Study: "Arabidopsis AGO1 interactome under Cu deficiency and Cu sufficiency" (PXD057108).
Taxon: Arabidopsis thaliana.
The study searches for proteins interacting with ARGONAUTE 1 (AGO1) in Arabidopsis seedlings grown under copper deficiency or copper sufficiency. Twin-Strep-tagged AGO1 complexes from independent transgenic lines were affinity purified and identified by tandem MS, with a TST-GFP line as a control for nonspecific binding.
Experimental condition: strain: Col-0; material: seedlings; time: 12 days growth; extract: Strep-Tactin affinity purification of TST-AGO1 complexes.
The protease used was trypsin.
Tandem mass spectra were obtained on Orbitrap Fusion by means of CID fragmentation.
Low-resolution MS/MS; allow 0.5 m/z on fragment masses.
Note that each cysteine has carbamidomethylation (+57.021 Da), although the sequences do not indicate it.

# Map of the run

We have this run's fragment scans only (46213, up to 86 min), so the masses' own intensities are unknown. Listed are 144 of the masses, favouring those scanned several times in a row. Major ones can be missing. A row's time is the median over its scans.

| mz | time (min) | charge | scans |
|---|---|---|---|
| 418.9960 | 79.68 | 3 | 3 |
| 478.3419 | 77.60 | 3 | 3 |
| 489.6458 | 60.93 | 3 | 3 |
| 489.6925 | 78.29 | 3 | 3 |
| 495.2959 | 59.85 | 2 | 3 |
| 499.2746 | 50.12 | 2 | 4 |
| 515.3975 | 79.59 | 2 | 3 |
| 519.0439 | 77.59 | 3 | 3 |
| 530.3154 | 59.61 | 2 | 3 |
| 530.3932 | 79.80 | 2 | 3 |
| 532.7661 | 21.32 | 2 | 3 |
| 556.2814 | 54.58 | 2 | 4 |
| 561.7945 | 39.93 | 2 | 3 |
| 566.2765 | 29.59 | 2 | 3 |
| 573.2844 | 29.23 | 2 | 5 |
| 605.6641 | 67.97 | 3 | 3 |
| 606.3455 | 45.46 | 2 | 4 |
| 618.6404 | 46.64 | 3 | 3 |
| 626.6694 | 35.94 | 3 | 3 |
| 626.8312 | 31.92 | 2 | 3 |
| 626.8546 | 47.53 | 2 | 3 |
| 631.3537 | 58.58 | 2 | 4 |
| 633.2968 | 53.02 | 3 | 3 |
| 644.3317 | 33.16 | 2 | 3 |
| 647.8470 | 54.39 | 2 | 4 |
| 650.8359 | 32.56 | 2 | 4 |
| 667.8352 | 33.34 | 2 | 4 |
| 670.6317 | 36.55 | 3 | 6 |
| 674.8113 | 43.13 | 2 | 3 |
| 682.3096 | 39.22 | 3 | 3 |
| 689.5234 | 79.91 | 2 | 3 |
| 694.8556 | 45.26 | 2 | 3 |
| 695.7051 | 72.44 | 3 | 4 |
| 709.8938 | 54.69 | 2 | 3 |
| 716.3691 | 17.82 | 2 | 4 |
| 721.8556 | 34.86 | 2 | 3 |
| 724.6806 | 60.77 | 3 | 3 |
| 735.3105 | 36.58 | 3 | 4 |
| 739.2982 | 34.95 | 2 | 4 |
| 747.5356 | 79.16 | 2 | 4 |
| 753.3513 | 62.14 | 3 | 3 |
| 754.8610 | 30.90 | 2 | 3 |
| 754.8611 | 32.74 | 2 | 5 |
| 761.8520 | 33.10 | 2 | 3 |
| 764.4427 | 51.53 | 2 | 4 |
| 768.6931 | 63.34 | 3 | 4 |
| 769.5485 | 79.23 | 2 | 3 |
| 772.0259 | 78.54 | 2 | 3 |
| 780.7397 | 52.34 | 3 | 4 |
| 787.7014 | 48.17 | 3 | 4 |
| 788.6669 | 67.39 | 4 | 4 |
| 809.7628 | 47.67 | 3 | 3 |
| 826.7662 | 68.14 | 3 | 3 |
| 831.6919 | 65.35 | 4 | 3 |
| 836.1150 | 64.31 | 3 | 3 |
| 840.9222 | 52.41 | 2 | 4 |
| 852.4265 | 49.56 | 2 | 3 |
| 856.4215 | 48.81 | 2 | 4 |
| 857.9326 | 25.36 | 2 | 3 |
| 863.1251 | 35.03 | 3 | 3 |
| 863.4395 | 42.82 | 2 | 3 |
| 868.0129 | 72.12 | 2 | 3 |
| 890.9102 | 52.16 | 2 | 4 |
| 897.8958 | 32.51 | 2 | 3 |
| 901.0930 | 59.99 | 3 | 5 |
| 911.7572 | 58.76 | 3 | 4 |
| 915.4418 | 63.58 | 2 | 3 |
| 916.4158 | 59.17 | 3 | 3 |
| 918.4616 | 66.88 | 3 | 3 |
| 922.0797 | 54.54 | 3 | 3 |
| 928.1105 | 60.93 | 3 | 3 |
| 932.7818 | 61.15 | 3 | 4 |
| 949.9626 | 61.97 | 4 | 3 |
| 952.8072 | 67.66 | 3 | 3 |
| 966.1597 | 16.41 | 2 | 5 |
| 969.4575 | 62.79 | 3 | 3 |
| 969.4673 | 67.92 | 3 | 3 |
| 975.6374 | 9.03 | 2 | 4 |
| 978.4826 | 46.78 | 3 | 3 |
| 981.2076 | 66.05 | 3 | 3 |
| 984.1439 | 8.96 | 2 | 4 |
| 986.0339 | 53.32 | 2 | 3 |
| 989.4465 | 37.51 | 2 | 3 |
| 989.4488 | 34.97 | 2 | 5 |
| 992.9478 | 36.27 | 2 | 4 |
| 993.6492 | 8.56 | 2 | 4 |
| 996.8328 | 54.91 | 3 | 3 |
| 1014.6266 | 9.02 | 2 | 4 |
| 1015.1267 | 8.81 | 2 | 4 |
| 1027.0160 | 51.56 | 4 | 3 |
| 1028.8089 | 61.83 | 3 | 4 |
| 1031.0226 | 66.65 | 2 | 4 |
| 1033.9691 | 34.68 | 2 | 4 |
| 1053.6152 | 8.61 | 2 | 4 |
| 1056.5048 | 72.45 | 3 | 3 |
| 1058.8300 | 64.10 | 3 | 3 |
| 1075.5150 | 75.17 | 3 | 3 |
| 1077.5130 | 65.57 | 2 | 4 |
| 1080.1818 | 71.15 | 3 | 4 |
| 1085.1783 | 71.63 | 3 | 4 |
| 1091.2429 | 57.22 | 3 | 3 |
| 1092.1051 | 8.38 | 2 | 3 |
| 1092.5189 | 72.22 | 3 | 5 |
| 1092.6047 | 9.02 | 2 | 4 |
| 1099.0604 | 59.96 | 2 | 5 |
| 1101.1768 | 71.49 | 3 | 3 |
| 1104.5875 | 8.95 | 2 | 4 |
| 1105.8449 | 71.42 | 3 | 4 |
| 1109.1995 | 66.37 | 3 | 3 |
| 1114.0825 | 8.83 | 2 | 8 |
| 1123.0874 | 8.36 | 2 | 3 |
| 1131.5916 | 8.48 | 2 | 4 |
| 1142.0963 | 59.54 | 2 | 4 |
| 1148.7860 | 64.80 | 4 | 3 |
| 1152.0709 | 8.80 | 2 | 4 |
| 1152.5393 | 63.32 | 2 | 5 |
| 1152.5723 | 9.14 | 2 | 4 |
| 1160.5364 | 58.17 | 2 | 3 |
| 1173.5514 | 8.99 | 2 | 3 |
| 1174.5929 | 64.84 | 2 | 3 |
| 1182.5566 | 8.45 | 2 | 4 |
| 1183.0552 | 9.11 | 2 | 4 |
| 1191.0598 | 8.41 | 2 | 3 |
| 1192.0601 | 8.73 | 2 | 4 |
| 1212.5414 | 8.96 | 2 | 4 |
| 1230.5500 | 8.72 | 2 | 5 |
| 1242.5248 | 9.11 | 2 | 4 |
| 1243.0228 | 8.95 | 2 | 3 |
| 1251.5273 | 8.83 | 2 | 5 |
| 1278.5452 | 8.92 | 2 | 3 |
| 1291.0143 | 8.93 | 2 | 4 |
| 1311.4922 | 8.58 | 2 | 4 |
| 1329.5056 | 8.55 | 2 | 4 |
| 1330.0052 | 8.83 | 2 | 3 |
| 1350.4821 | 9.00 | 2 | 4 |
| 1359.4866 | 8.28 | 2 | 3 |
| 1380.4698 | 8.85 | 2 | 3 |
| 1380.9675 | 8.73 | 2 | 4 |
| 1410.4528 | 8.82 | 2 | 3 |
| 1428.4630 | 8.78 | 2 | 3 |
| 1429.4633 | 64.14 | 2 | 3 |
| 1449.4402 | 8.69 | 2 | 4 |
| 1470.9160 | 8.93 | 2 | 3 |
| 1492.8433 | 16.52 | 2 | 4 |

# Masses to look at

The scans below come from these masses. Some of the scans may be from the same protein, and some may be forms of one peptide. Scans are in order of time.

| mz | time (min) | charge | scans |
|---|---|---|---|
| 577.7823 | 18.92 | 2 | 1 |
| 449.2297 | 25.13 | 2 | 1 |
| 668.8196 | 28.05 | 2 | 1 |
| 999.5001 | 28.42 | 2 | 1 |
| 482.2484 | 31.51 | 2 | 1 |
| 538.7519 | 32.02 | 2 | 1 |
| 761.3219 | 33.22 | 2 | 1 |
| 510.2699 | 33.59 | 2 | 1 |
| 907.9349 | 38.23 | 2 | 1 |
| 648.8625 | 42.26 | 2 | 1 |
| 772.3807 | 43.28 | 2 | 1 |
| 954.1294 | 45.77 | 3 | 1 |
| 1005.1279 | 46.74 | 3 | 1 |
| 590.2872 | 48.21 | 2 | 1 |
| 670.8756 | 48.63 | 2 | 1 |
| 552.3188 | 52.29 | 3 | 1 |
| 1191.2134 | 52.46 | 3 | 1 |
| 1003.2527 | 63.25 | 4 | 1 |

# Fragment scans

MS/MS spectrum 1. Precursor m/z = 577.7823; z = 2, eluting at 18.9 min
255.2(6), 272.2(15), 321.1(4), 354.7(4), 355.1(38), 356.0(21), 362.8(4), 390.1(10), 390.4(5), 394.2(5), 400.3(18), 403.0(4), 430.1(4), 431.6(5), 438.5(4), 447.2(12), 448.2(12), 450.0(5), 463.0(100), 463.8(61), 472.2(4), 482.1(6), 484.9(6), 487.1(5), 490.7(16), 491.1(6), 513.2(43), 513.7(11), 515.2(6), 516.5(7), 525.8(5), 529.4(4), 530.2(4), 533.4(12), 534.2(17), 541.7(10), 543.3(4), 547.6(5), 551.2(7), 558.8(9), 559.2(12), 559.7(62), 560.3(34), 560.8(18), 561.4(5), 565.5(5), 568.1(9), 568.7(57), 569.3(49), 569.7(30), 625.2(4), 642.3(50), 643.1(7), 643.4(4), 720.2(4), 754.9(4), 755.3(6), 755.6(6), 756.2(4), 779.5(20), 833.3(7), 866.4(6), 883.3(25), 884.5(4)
Peak labels: y(2) +PR = 272.2; y(3) +Q = 400.3; y(6) +HEI = 779.5; y(7)++ +N = 447.2; y(9)++ +SS = 534.2; b(7) = 755.3; b(8) +Q = 883.3; y(2)-NH3 = 255.2; b(8)-NH3 = 866.4; y(8)++ or b(9)++ = 490.7; b(5) or y(4) = 513.2; y(5) or b(6) = 642.3; prec-H2O++ = 568.7; b(8) iso1 = 884.5
Top candidate: SSSNHEIQPR [99%]

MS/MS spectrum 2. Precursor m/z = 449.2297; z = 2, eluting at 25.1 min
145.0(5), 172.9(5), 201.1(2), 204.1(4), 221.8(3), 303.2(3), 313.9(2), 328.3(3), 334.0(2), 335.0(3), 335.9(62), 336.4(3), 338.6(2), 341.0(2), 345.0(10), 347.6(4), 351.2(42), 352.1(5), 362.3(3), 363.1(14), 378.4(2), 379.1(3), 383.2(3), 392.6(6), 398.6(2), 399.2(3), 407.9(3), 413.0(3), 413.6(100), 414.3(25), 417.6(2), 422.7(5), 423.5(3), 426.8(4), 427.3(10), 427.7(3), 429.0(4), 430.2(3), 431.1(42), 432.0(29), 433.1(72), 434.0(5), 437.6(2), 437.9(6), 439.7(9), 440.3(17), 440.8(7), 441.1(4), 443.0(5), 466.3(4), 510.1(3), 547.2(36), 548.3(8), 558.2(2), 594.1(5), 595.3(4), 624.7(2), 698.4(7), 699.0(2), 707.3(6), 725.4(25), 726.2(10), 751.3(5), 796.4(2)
Peak labels: y(2) +GK = 204.1; y(3) +F = 351.2; y(4) +D = 466.3; y(6) +MK = 725.4; y(6)++ = 363.1; y(7) +A = 796.4; b(2) +TA = 172.9; b(5) +MKD = 547.2; b(7) +FG = 751.3; y(6)-H2O = 707.3; b(4)-H2O = 414.3; a(2) = 145.0; prec-H2O++ = 440.3; y(3) iso1 = 352.1; b(5) iso1 = 548.3; y(6) iso1 = 726.2
Top candidate: TAMKDFGK [99%]

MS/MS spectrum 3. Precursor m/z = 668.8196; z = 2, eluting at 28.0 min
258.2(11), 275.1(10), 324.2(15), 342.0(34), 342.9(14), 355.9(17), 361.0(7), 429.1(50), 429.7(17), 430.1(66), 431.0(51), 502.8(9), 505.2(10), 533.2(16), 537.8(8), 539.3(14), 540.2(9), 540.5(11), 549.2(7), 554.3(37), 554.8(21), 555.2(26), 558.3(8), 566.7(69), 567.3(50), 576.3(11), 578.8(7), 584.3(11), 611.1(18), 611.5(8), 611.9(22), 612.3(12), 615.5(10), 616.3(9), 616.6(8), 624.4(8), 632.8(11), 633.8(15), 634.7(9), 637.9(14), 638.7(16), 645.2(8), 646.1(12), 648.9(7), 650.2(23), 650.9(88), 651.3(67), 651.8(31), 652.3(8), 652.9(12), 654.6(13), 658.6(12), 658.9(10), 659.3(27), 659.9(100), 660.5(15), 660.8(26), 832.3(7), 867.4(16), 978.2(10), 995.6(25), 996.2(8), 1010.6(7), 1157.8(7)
Peak labels: y(2) +QK = 275.1; y(4) +TE = 505.2; y(7) +NTF = 867.4; y(8) +Q = 995.6; y(9)++ +H = 566.7; b(3) +GFH = 342.0; b(5) +QN = 584.3; b(7) +TF = 832.3; y(2)-NH3 = 258.2; b(3)-H2O = 324.2; prec-H2O++ = 659.9
Top candidate: GFHQNTFTEQK [99%]

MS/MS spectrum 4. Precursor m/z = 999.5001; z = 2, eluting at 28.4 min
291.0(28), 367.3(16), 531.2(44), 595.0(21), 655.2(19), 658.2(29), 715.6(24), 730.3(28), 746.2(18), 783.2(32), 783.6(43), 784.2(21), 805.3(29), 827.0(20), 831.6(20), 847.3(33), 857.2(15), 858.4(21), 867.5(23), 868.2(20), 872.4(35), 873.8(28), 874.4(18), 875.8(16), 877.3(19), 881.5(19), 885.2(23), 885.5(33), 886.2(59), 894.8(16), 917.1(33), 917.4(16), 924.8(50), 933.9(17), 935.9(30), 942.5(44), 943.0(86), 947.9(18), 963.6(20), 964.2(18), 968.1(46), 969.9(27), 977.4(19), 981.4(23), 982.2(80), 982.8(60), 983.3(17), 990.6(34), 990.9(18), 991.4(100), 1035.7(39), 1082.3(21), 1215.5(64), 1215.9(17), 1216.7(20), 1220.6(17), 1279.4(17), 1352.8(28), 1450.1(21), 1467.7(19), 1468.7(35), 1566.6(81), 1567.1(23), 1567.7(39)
Peak labels: y(5) = 531.2; y(7) +HD = 783.2; y(9) +HD = 1035.7; y(11) +GK = 1220.6; y(17)++ = 964.2; b(9) = 963.6; b(11) +HD = 1215.5; b(12) +H = 1352.8; b(13) +D = 1467.7; b(14) +V = 1566.6; b(4)-H2O = 367.3; prec-H2O++ = 990.6; prec-NH3++ = 991.4
Top candidate: AVITTYEGKHDHDVPTSK [90%]

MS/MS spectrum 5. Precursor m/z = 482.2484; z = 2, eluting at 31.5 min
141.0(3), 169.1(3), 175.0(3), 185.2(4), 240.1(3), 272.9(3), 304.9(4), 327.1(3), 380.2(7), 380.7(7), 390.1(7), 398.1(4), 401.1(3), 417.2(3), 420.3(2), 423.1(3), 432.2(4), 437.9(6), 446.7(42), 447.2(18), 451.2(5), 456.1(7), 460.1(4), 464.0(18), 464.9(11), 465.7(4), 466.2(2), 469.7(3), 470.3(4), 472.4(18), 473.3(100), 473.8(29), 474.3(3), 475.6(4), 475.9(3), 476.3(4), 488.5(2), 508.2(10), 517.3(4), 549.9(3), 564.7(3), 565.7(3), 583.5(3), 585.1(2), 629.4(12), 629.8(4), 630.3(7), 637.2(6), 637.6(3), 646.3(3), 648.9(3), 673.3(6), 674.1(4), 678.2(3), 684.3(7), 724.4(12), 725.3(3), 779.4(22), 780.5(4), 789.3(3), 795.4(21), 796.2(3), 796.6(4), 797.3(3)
Peak labels: -
Top candidate: no confident match

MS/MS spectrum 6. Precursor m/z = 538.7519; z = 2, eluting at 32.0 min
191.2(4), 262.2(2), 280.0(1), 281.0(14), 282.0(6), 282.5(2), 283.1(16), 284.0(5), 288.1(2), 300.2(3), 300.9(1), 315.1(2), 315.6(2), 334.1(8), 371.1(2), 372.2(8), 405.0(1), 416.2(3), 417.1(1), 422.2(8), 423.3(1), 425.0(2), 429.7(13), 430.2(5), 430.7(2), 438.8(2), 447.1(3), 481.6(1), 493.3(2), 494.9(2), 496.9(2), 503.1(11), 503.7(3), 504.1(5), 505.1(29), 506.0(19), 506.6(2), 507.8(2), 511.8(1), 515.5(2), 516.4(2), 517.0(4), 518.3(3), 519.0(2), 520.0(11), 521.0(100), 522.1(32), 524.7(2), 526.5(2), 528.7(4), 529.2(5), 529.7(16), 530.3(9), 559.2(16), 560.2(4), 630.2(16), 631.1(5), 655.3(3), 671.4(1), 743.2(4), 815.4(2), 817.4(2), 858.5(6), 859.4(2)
Peak labels: y(2) +SR = 262.2; y(3) +C = 422.2; y(4) +H = 559.2; y(5) +A = 630.2; y(6)++ +L = 372.2; y(7) +D = 858.5; y(7)++ = 429.7; y(8)++ +F = 503.1; b(3) +AFD = 334.1; b(4) +L = 447.1; b(5) +A = 518.3; b(6) +H = 655.3; b(7) +C = 815.4; a(2) = 191.2; prec-H2O++ = 529.7; y(3) iso1 = 423.3; y(4) iso1 = 560.2; y(5) iso1 = 631.1; y(7) iso1 = 859.4
Top candidate: AFDLAHCSR [85%]; alternatively AFDIAHCSR [10%]
The sequence fits with Ile and with Leu.

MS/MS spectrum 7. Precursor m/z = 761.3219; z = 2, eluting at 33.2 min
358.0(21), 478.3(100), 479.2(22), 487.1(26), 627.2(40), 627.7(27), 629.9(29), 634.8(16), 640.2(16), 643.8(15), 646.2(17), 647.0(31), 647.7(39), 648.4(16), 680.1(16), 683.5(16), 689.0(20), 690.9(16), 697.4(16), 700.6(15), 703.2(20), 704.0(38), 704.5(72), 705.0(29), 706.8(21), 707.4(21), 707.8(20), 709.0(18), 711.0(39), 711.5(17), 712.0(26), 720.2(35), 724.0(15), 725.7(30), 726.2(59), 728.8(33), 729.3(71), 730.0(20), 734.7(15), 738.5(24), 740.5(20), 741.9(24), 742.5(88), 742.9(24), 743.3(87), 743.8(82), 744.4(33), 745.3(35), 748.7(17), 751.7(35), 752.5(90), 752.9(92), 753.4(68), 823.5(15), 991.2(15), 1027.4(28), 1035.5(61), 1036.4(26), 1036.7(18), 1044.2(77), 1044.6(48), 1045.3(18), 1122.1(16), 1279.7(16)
Peak labels: y(4) = 478.3; y(7) +DDD = 823.5; y(9) +PD = 1035.5; y(11) +DE = 1279.7; y(11)++ = 640.2; y(12)++ +K = 704.5; b(3) +NKD = 358.0; b(4) +E = 487.1; b(9) = 1044.2; b(9)-NH3 = 1027.4; prec-H2O++ = 752.5; y(4) iso1 = 479.2; y(9) iso1 = 1036.4
Top candidate: NKDEPDDDDPFSK [99%]

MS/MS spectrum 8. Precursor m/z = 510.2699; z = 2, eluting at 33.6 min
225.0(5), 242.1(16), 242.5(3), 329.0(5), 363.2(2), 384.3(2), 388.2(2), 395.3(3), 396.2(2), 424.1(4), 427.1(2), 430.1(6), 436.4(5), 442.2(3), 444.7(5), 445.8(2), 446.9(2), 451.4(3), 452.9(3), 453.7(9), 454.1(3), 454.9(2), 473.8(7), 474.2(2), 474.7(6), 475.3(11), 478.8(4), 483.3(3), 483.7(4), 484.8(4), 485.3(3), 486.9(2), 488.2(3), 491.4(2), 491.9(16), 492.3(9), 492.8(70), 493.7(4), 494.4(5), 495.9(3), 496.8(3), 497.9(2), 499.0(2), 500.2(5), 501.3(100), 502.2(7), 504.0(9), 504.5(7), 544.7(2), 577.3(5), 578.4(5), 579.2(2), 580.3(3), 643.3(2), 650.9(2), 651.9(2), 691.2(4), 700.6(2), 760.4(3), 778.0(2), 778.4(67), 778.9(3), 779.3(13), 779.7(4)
Peak labels: y(3) +GMR = 363.2; y(6) +ITN = 691.2; y(7) +S = 778.4; y(8)++ +Q = 453.7; b(2) +IQ = 242.1; b(4) +SI = 442.2; b(2)-NH3 = 225.0; prec-H2O++ = 501.3
Top candidate: IQSITNGMR [99%]

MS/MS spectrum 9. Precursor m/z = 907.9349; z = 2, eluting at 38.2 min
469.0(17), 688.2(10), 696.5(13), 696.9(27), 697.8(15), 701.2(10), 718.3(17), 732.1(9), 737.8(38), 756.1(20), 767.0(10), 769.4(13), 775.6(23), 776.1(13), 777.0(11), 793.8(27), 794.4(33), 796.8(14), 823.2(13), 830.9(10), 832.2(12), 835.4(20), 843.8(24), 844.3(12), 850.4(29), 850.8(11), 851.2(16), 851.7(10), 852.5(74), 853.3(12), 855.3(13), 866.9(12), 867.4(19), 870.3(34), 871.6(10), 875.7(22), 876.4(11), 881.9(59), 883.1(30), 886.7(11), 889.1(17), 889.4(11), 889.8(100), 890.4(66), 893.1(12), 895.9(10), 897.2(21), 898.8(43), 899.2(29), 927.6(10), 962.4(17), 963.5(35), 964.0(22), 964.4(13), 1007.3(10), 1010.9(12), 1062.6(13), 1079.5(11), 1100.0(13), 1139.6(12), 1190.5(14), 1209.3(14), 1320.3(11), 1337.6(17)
Peak labels: y(8) = 852.5; y(10) +VQ = 1079.5; y(12) +EE = 1337.6; y(13)++ +H = 737.8; y(14)++ +L = 794.4; y(15)++ +G = 823.2; b(9) = 963.5; y(9)-H2O = 962.4; b(7)-H2O = 718.3; b(8) or y(8)-NH3 = 835.4; prec-H2O++ = 898.8; y(8) iso1 = 853.3
Top candidate: GLGLHEEVQPSMDSSTK [99%]

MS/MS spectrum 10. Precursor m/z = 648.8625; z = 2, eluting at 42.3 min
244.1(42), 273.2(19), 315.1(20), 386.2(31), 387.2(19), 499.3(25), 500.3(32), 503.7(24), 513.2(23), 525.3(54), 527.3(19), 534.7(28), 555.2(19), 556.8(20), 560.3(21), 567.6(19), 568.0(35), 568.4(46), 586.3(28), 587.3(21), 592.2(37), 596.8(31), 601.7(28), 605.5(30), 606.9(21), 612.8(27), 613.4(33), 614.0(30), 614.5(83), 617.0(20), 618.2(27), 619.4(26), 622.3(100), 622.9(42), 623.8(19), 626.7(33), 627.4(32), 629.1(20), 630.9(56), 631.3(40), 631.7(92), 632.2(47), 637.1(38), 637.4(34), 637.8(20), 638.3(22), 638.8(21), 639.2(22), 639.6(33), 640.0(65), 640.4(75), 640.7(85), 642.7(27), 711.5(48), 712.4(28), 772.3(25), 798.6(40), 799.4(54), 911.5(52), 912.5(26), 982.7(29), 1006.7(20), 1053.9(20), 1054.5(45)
Peak labels: y(2) +PK = 244.1; y(3) +A = 315.1; y(5) +PI = 525.3; y(7) +GE = 711.5; y(8) +S = 798.6; y(9) +L = 911.5; y(12)++ +GQI = 605.5; b(3) +SGQ = 273.2; b(4) +I = 386.2; b(5) +L = 499.3; b(6) +S = 586.3; b(8) +GE = 772.3; b(10) +PI = 982.7; prec-H2O++ = 640.0; y(7) iso1 = 712.4; y(9) iso1 = 912.5
Top candidate: SGQILSGEPIAPK [99%]

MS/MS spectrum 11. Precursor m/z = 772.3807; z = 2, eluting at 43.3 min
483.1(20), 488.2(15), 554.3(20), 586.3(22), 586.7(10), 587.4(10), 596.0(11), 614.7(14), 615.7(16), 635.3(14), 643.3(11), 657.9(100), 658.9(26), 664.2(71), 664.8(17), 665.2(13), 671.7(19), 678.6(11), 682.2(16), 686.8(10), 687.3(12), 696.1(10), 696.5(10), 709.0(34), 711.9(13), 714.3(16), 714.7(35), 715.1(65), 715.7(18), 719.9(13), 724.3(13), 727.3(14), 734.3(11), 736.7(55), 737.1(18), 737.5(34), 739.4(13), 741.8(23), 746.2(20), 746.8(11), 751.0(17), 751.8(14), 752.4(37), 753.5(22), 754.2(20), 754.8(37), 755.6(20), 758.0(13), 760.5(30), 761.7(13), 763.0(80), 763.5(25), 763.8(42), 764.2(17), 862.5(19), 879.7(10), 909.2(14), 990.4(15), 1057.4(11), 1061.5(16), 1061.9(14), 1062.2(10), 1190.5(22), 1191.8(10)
Peak labels: y(4) = 488.2; y(5) +F = 635.3; y(7) +VQ = 862.5; y(8) +Q = 990.4; y(9) +A = 1061.5; y(10) +E = 1190.5; y(10)++ = 596.0; y(12)++ +TH = 715.1; b(4) = 483.1; b(5) +A = 554.3; b(6) +Q = 682.2; y(11)++ or b(6)-H2O = 664.2
Top candidate: DTHEAQVQFALER [99%]

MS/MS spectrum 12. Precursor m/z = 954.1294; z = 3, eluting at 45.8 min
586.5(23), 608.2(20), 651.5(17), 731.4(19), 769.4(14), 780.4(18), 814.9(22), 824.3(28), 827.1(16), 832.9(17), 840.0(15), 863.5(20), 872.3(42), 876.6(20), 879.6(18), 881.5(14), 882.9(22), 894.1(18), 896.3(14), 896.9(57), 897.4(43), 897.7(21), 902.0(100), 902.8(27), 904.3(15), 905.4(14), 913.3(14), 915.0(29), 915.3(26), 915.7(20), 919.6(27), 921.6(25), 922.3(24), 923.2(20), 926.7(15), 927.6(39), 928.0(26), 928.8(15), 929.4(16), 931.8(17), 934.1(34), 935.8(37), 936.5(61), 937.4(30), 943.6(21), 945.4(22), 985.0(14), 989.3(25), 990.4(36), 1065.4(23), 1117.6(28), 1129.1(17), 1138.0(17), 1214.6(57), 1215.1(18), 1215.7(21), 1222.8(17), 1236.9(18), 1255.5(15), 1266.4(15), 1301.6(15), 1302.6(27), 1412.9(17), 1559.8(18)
Peak labels: y(7) = 731.4; y(11) = 1117.6; y(18)++ = 882.9; y(20)++ +SQ = 990.4; y(23)++ +PVV = 1138.0; b(6) = 586.5; b(9) +PVV = 881.5; b(18)++ = 872.3; b(22)++ = 1065.4; b(9)-H2O or b(18)-H2O++ = 863.5; y(9)-H2O or b(19)++ = 929.4
Top candidate: ASSVKIPVVSQDESGN(deam)GSLGESPSSSPEK [50%]

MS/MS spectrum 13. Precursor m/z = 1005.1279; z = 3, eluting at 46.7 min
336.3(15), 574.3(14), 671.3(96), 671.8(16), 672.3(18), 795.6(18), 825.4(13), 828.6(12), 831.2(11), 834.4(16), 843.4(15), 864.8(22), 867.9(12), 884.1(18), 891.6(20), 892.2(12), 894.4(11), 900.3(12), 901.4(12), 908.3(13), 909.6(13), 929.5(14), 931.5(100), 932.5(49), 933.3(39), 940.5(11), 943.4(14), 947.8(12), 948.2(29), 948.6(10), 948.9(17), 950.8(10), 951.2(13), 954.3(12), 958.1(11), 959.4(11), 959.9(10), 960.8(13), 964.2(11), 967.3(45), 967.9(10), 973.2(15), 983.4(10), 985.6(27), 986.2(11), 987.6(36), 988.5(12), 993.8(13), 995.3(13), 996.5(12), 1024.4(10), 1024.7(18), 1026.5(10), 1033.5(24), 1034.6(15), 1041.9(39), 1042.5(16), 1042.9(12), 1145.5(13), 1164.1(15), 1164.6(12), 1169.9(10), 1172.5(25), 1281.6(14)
Peak labels: y(5) = 574.3; y(6) +P = 671.3; y(6)++ = 336.3; y(7) +Y = 834.4; y(8) +P = 931.5; b(18)++ = 960.8; b(19)++ +Y = 1041.9; y(8) iso1 = 932.5
Top candidate: ETKNETQNGDISSLNNSSYPYPPNMGR [90%]

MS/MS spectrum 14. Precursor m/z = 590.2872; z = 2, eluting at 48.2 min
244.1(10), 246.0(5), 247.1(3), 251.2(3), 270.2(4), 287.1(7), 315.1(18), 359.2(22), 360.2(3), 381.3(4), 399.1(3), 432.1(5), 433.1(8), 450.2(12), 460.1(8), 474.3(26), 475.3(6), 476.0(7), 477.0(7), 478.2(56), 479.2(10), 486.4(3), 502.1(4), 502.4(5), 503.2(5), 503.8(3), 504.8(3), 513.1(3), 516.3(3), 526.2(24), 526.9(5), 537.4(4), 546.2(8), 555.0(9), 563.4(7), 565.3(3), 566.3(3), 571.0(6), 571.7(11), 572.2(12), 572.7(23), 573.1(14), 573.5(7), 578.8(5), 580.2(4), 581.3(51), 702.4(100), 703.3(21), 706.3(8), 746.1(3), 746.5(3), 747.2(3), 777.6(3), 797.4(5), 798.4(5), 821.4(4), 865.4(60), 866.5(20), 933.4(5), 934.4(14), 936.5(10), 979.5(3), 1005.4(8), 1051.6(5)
Peak labels: y(2) +AR = 246.0; y(3) +I = 359.2; y(4) +D = 474.3; y(6) +ID = 702.4; y(7) +Y = 865.4; y(8) +A = 936.5; y(9) +D = 1051.6; y(9)++ = 526.2; b(3) +GAD = 244.1; b(4) +A = 315.1; b(5) +Y = 478.2; b(7) +ID = 706.3; b(8) +D = 821.4; b(9) +I = 934.4; b(10) +A = 1005.4; y(5)-NH3 = 572.2; b(5)-H2O = 460.1; a(4) = 287.1; a(5) = 450.2; prec-H2O++ = 581.3; y(3) iso1 = 360.2; y(4) iso1 = 475.3; b(5) iso1 = 479.2; y(6) iso1 = 703.3; y(7) iso1 = 866.5
Top candidate: GADAYIDDIAR [99%]

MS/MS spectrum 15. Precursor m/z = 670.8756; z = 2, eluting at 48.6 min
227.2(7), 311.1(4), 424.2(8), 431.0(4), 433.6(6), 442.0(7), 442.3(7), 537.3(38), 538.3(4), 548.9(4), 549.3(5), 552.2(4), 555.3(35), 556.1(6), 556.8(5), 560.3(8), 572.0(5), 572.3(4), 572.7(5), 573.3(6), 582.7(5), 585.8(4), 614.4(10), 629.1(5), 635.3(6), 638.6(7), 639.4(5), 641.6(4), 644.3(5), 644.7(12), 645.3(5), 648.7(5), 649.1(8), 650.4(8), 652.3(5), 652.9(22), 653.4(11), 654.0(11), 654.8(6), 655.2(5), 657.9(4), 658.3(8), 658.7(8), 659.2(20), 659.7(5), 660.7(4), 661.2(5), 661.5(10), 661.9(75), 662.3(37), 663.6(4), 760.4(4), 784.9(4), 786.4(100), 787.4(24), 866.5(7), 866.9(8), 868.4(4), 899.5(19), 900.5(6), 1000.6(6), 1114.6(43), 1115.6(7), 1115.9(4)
Peak labels: y(7) = 786.4; y(8) +I = 899.5; y(9) +T = 1000.6; y(11) +GG = 1114.6; y(12)++ +I = 614.4; b(2) +II = 227.2; b(5) +GGT = 442.3; b(6) +I = 555.3; b(5)-H2O = 424.2; b(6)-H2O = 537.3; prec-H2O++ = 661.9; b(6)-H2O iso1 = 538.3; y(7) iso1 = 787.4; y(8) iso1 = 900.5; y(11) iso1 = 1115.6
Top candidate: IIGGTIPDINAEK [99%]

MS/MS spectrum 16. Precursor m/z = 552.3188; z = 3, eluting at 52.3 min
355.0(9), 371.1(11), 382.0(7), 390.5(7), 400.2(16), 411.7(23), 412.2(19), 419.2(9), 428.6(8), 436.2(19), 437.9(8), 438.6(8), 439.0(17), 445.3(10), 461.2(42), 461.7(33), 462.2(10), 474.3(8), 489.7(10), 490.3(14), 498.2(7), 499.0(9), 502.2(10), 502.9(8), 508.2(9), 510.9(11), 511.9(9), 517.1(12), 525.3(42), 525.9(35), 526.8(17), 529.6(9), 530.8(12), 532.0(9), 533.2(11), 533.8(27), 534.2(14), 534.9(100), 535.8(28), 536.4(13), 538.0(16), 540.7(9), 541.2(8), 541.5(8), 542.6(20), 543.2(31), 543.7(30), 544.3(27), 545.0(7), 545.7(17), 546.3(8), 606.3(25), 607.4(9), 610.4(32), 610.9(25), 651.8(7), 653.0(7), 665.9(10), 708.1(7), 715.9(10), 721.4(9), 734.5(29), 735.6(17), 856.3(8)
Peak labels: y(3) +FNR = 436.2; y(5) +GL = 606.3; y(7) +GA = 734.5; b(8)++ = 411.7; b(9)++ +V = 461.2; b(10)++ +G = 489.7; b(13)++ +AGL = 610.4; b(5) or b(11)++ = 525.3; y(5) iso1 = 607.4
Top candidate: NAKNPAIIVGAGLFNR [99%]

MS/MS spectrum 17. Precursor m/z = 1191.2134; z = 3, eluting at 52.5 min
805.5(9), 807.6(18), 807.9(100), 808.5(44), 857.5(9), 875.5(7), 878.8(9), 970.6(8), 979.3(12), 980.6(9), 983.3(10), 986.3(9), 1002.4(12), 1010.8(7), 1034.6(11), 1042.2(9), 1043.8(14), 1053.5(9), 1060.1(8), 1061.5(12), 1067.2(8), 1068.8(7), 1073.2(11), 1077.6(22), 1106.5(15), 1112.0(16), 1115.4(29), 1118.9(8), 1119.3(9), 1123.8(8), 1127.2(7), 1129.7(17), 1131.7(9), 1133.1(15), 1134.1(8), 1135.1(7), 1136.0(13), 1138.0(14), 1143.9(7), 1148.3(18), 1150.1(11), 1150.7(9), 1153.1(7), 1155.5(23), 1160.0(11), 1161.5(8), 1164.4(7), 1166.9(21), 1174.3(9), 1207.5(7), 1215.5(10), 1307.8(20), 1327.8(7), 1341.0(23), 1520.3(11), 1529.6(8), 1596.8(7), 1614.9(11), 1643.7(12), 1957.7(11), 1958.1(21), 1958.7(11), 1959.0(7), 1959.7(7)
Peak labels: y(14) = 1307.8; y(17) +PPI = 1614.9; y(17)++ = 807.9; y(18)++ +V = 857.5; y(23)++ = 1106.5; y(27)++ = 1341.0; b(19) = 1958.1; b(22)++ +PPI = 1133.1; y(17)-H2O = 1596.8; b(9)-NH3 = 875.5; y(20)++ or b(19)-H2O++ = 970.6
Top candidate: GSGVYNLSNPNEQTGNPEVPPISASDDGGEAAASNR [60%]

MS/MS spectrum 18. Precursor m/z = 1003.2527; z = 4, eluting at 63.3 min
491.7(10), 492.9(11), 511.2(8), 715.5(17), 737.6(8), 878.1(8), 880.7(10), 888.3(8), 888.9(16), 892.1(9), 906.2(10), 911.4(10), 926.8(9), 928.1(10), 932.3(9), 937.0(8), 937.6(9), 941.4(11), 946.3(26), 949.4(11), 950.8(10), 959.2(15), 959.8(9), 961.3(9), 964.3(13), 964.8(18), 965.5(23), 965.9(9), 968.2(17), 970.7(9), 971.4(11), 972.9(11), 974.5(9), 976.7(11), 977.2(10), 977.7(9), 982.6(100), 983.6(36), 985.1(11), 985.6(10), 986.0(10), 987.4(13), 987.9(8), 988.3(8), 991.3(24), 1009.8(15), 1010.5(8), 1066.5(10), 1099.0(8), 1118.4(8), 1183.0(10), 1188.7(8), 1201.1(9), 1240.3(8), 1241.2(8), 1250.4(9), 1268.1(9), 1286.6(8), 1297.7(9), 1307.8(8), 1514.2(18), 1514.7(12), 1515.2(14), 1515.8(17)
Peak labels: y(7) = 715.5; y(10) +PAV = 982.6; y(10)++ = 491.7; y(18)++ = 937.0; y(19)++ +T = 987.4; b(5) = 511.2; b(28)++ = 1514.2; y(10)-NH3 = 965.5; y(10) iso1 = 983.6
Top candidate: ANVILPASAFTEKEGTYENTEGFTQQTVPAVPTVGDAR picked at isotope +1 [55%]

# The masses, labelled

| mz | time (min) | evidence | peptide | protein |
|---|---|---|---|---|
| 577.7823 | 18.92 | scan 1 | SSSNHEIQPR | WRKY20 |
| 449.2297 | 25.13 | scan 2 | TAMKDFGK | ACO2 |
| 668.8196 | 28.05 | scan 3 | GFHQNTFTEQK | WRKY20 |
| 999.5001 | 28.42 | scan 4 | AVITTYEGKHDHDVPTSK | WRKY20 |
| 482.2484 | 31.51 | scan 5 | unknown | - |
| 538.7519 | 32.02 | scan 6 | AFDLAHCSR | At1g33170 (or a close relative) |
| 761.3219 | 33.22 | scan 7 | NKDEPDDDDPFSK | WRKY20 |
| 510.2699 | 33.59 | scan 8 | IQSITNGMR | At1g33170 |
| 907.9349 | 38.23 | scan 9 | GLGLHEEVQPSMDSSTK | FTSH4 |
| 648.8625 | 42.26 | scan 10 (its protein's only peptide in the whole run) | SGQILSGEPIAPK | SNRNP65 (rests on one peptide) |
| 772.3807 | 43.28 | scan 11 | DTHEAQVQFALER | At1g33170 (or a close relative) |
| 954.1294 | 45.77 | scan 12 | ASSVKIPVVSQDESGN(deam)GSLGESPSSSPEK (uncertain) | AATP1, if the peptide is right |
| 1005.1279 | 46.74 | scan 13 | ETKNETQNGDISSLNNSSYPYPPNMGR | WRKY20 |
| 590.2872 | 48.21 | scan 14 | GADAYIDDIAR | At1g33170 (or a close relative) |
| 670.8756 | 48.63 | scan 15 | IIGGTIPDINAEK | At1g33170 |
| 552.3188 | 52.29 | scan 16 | NAKNPAIIVGAGLFNR | EMB1467 |
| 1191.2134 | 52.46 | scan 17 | GSGVYNLSNPNEQTGNPEVPPISASDDGGEAAASNR (uncertain) | WRKY20, if the peptide is right |
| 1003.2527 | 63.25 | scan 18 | ANVILPASAFTEKEGTYENTEGFTQQTVPAVPTVGDAR picked at isotope +1 (uncertain) | EMB1467, if the peptide is right |

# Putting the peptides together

- Scans 1, 3, 4, 7 and 13: 5 peptides of Probable WRKY transcription factor 20 (WRKY20, Q93WV0). These scans cover residues 105-115, 335-347, 426-453 and 526-552 of its 557 residues. Scan 17 may belong here too.
- Scans 6, 8, 11, 14 and 15: 5 peptides of Probable methyltransferase PMT18 (At1g33170, Q9C884). These scans cover residues 213-223, 263-275, 295-303, 451-463 and 600-608 of its 639 residues. 3 of the peptides could also come from a close relative.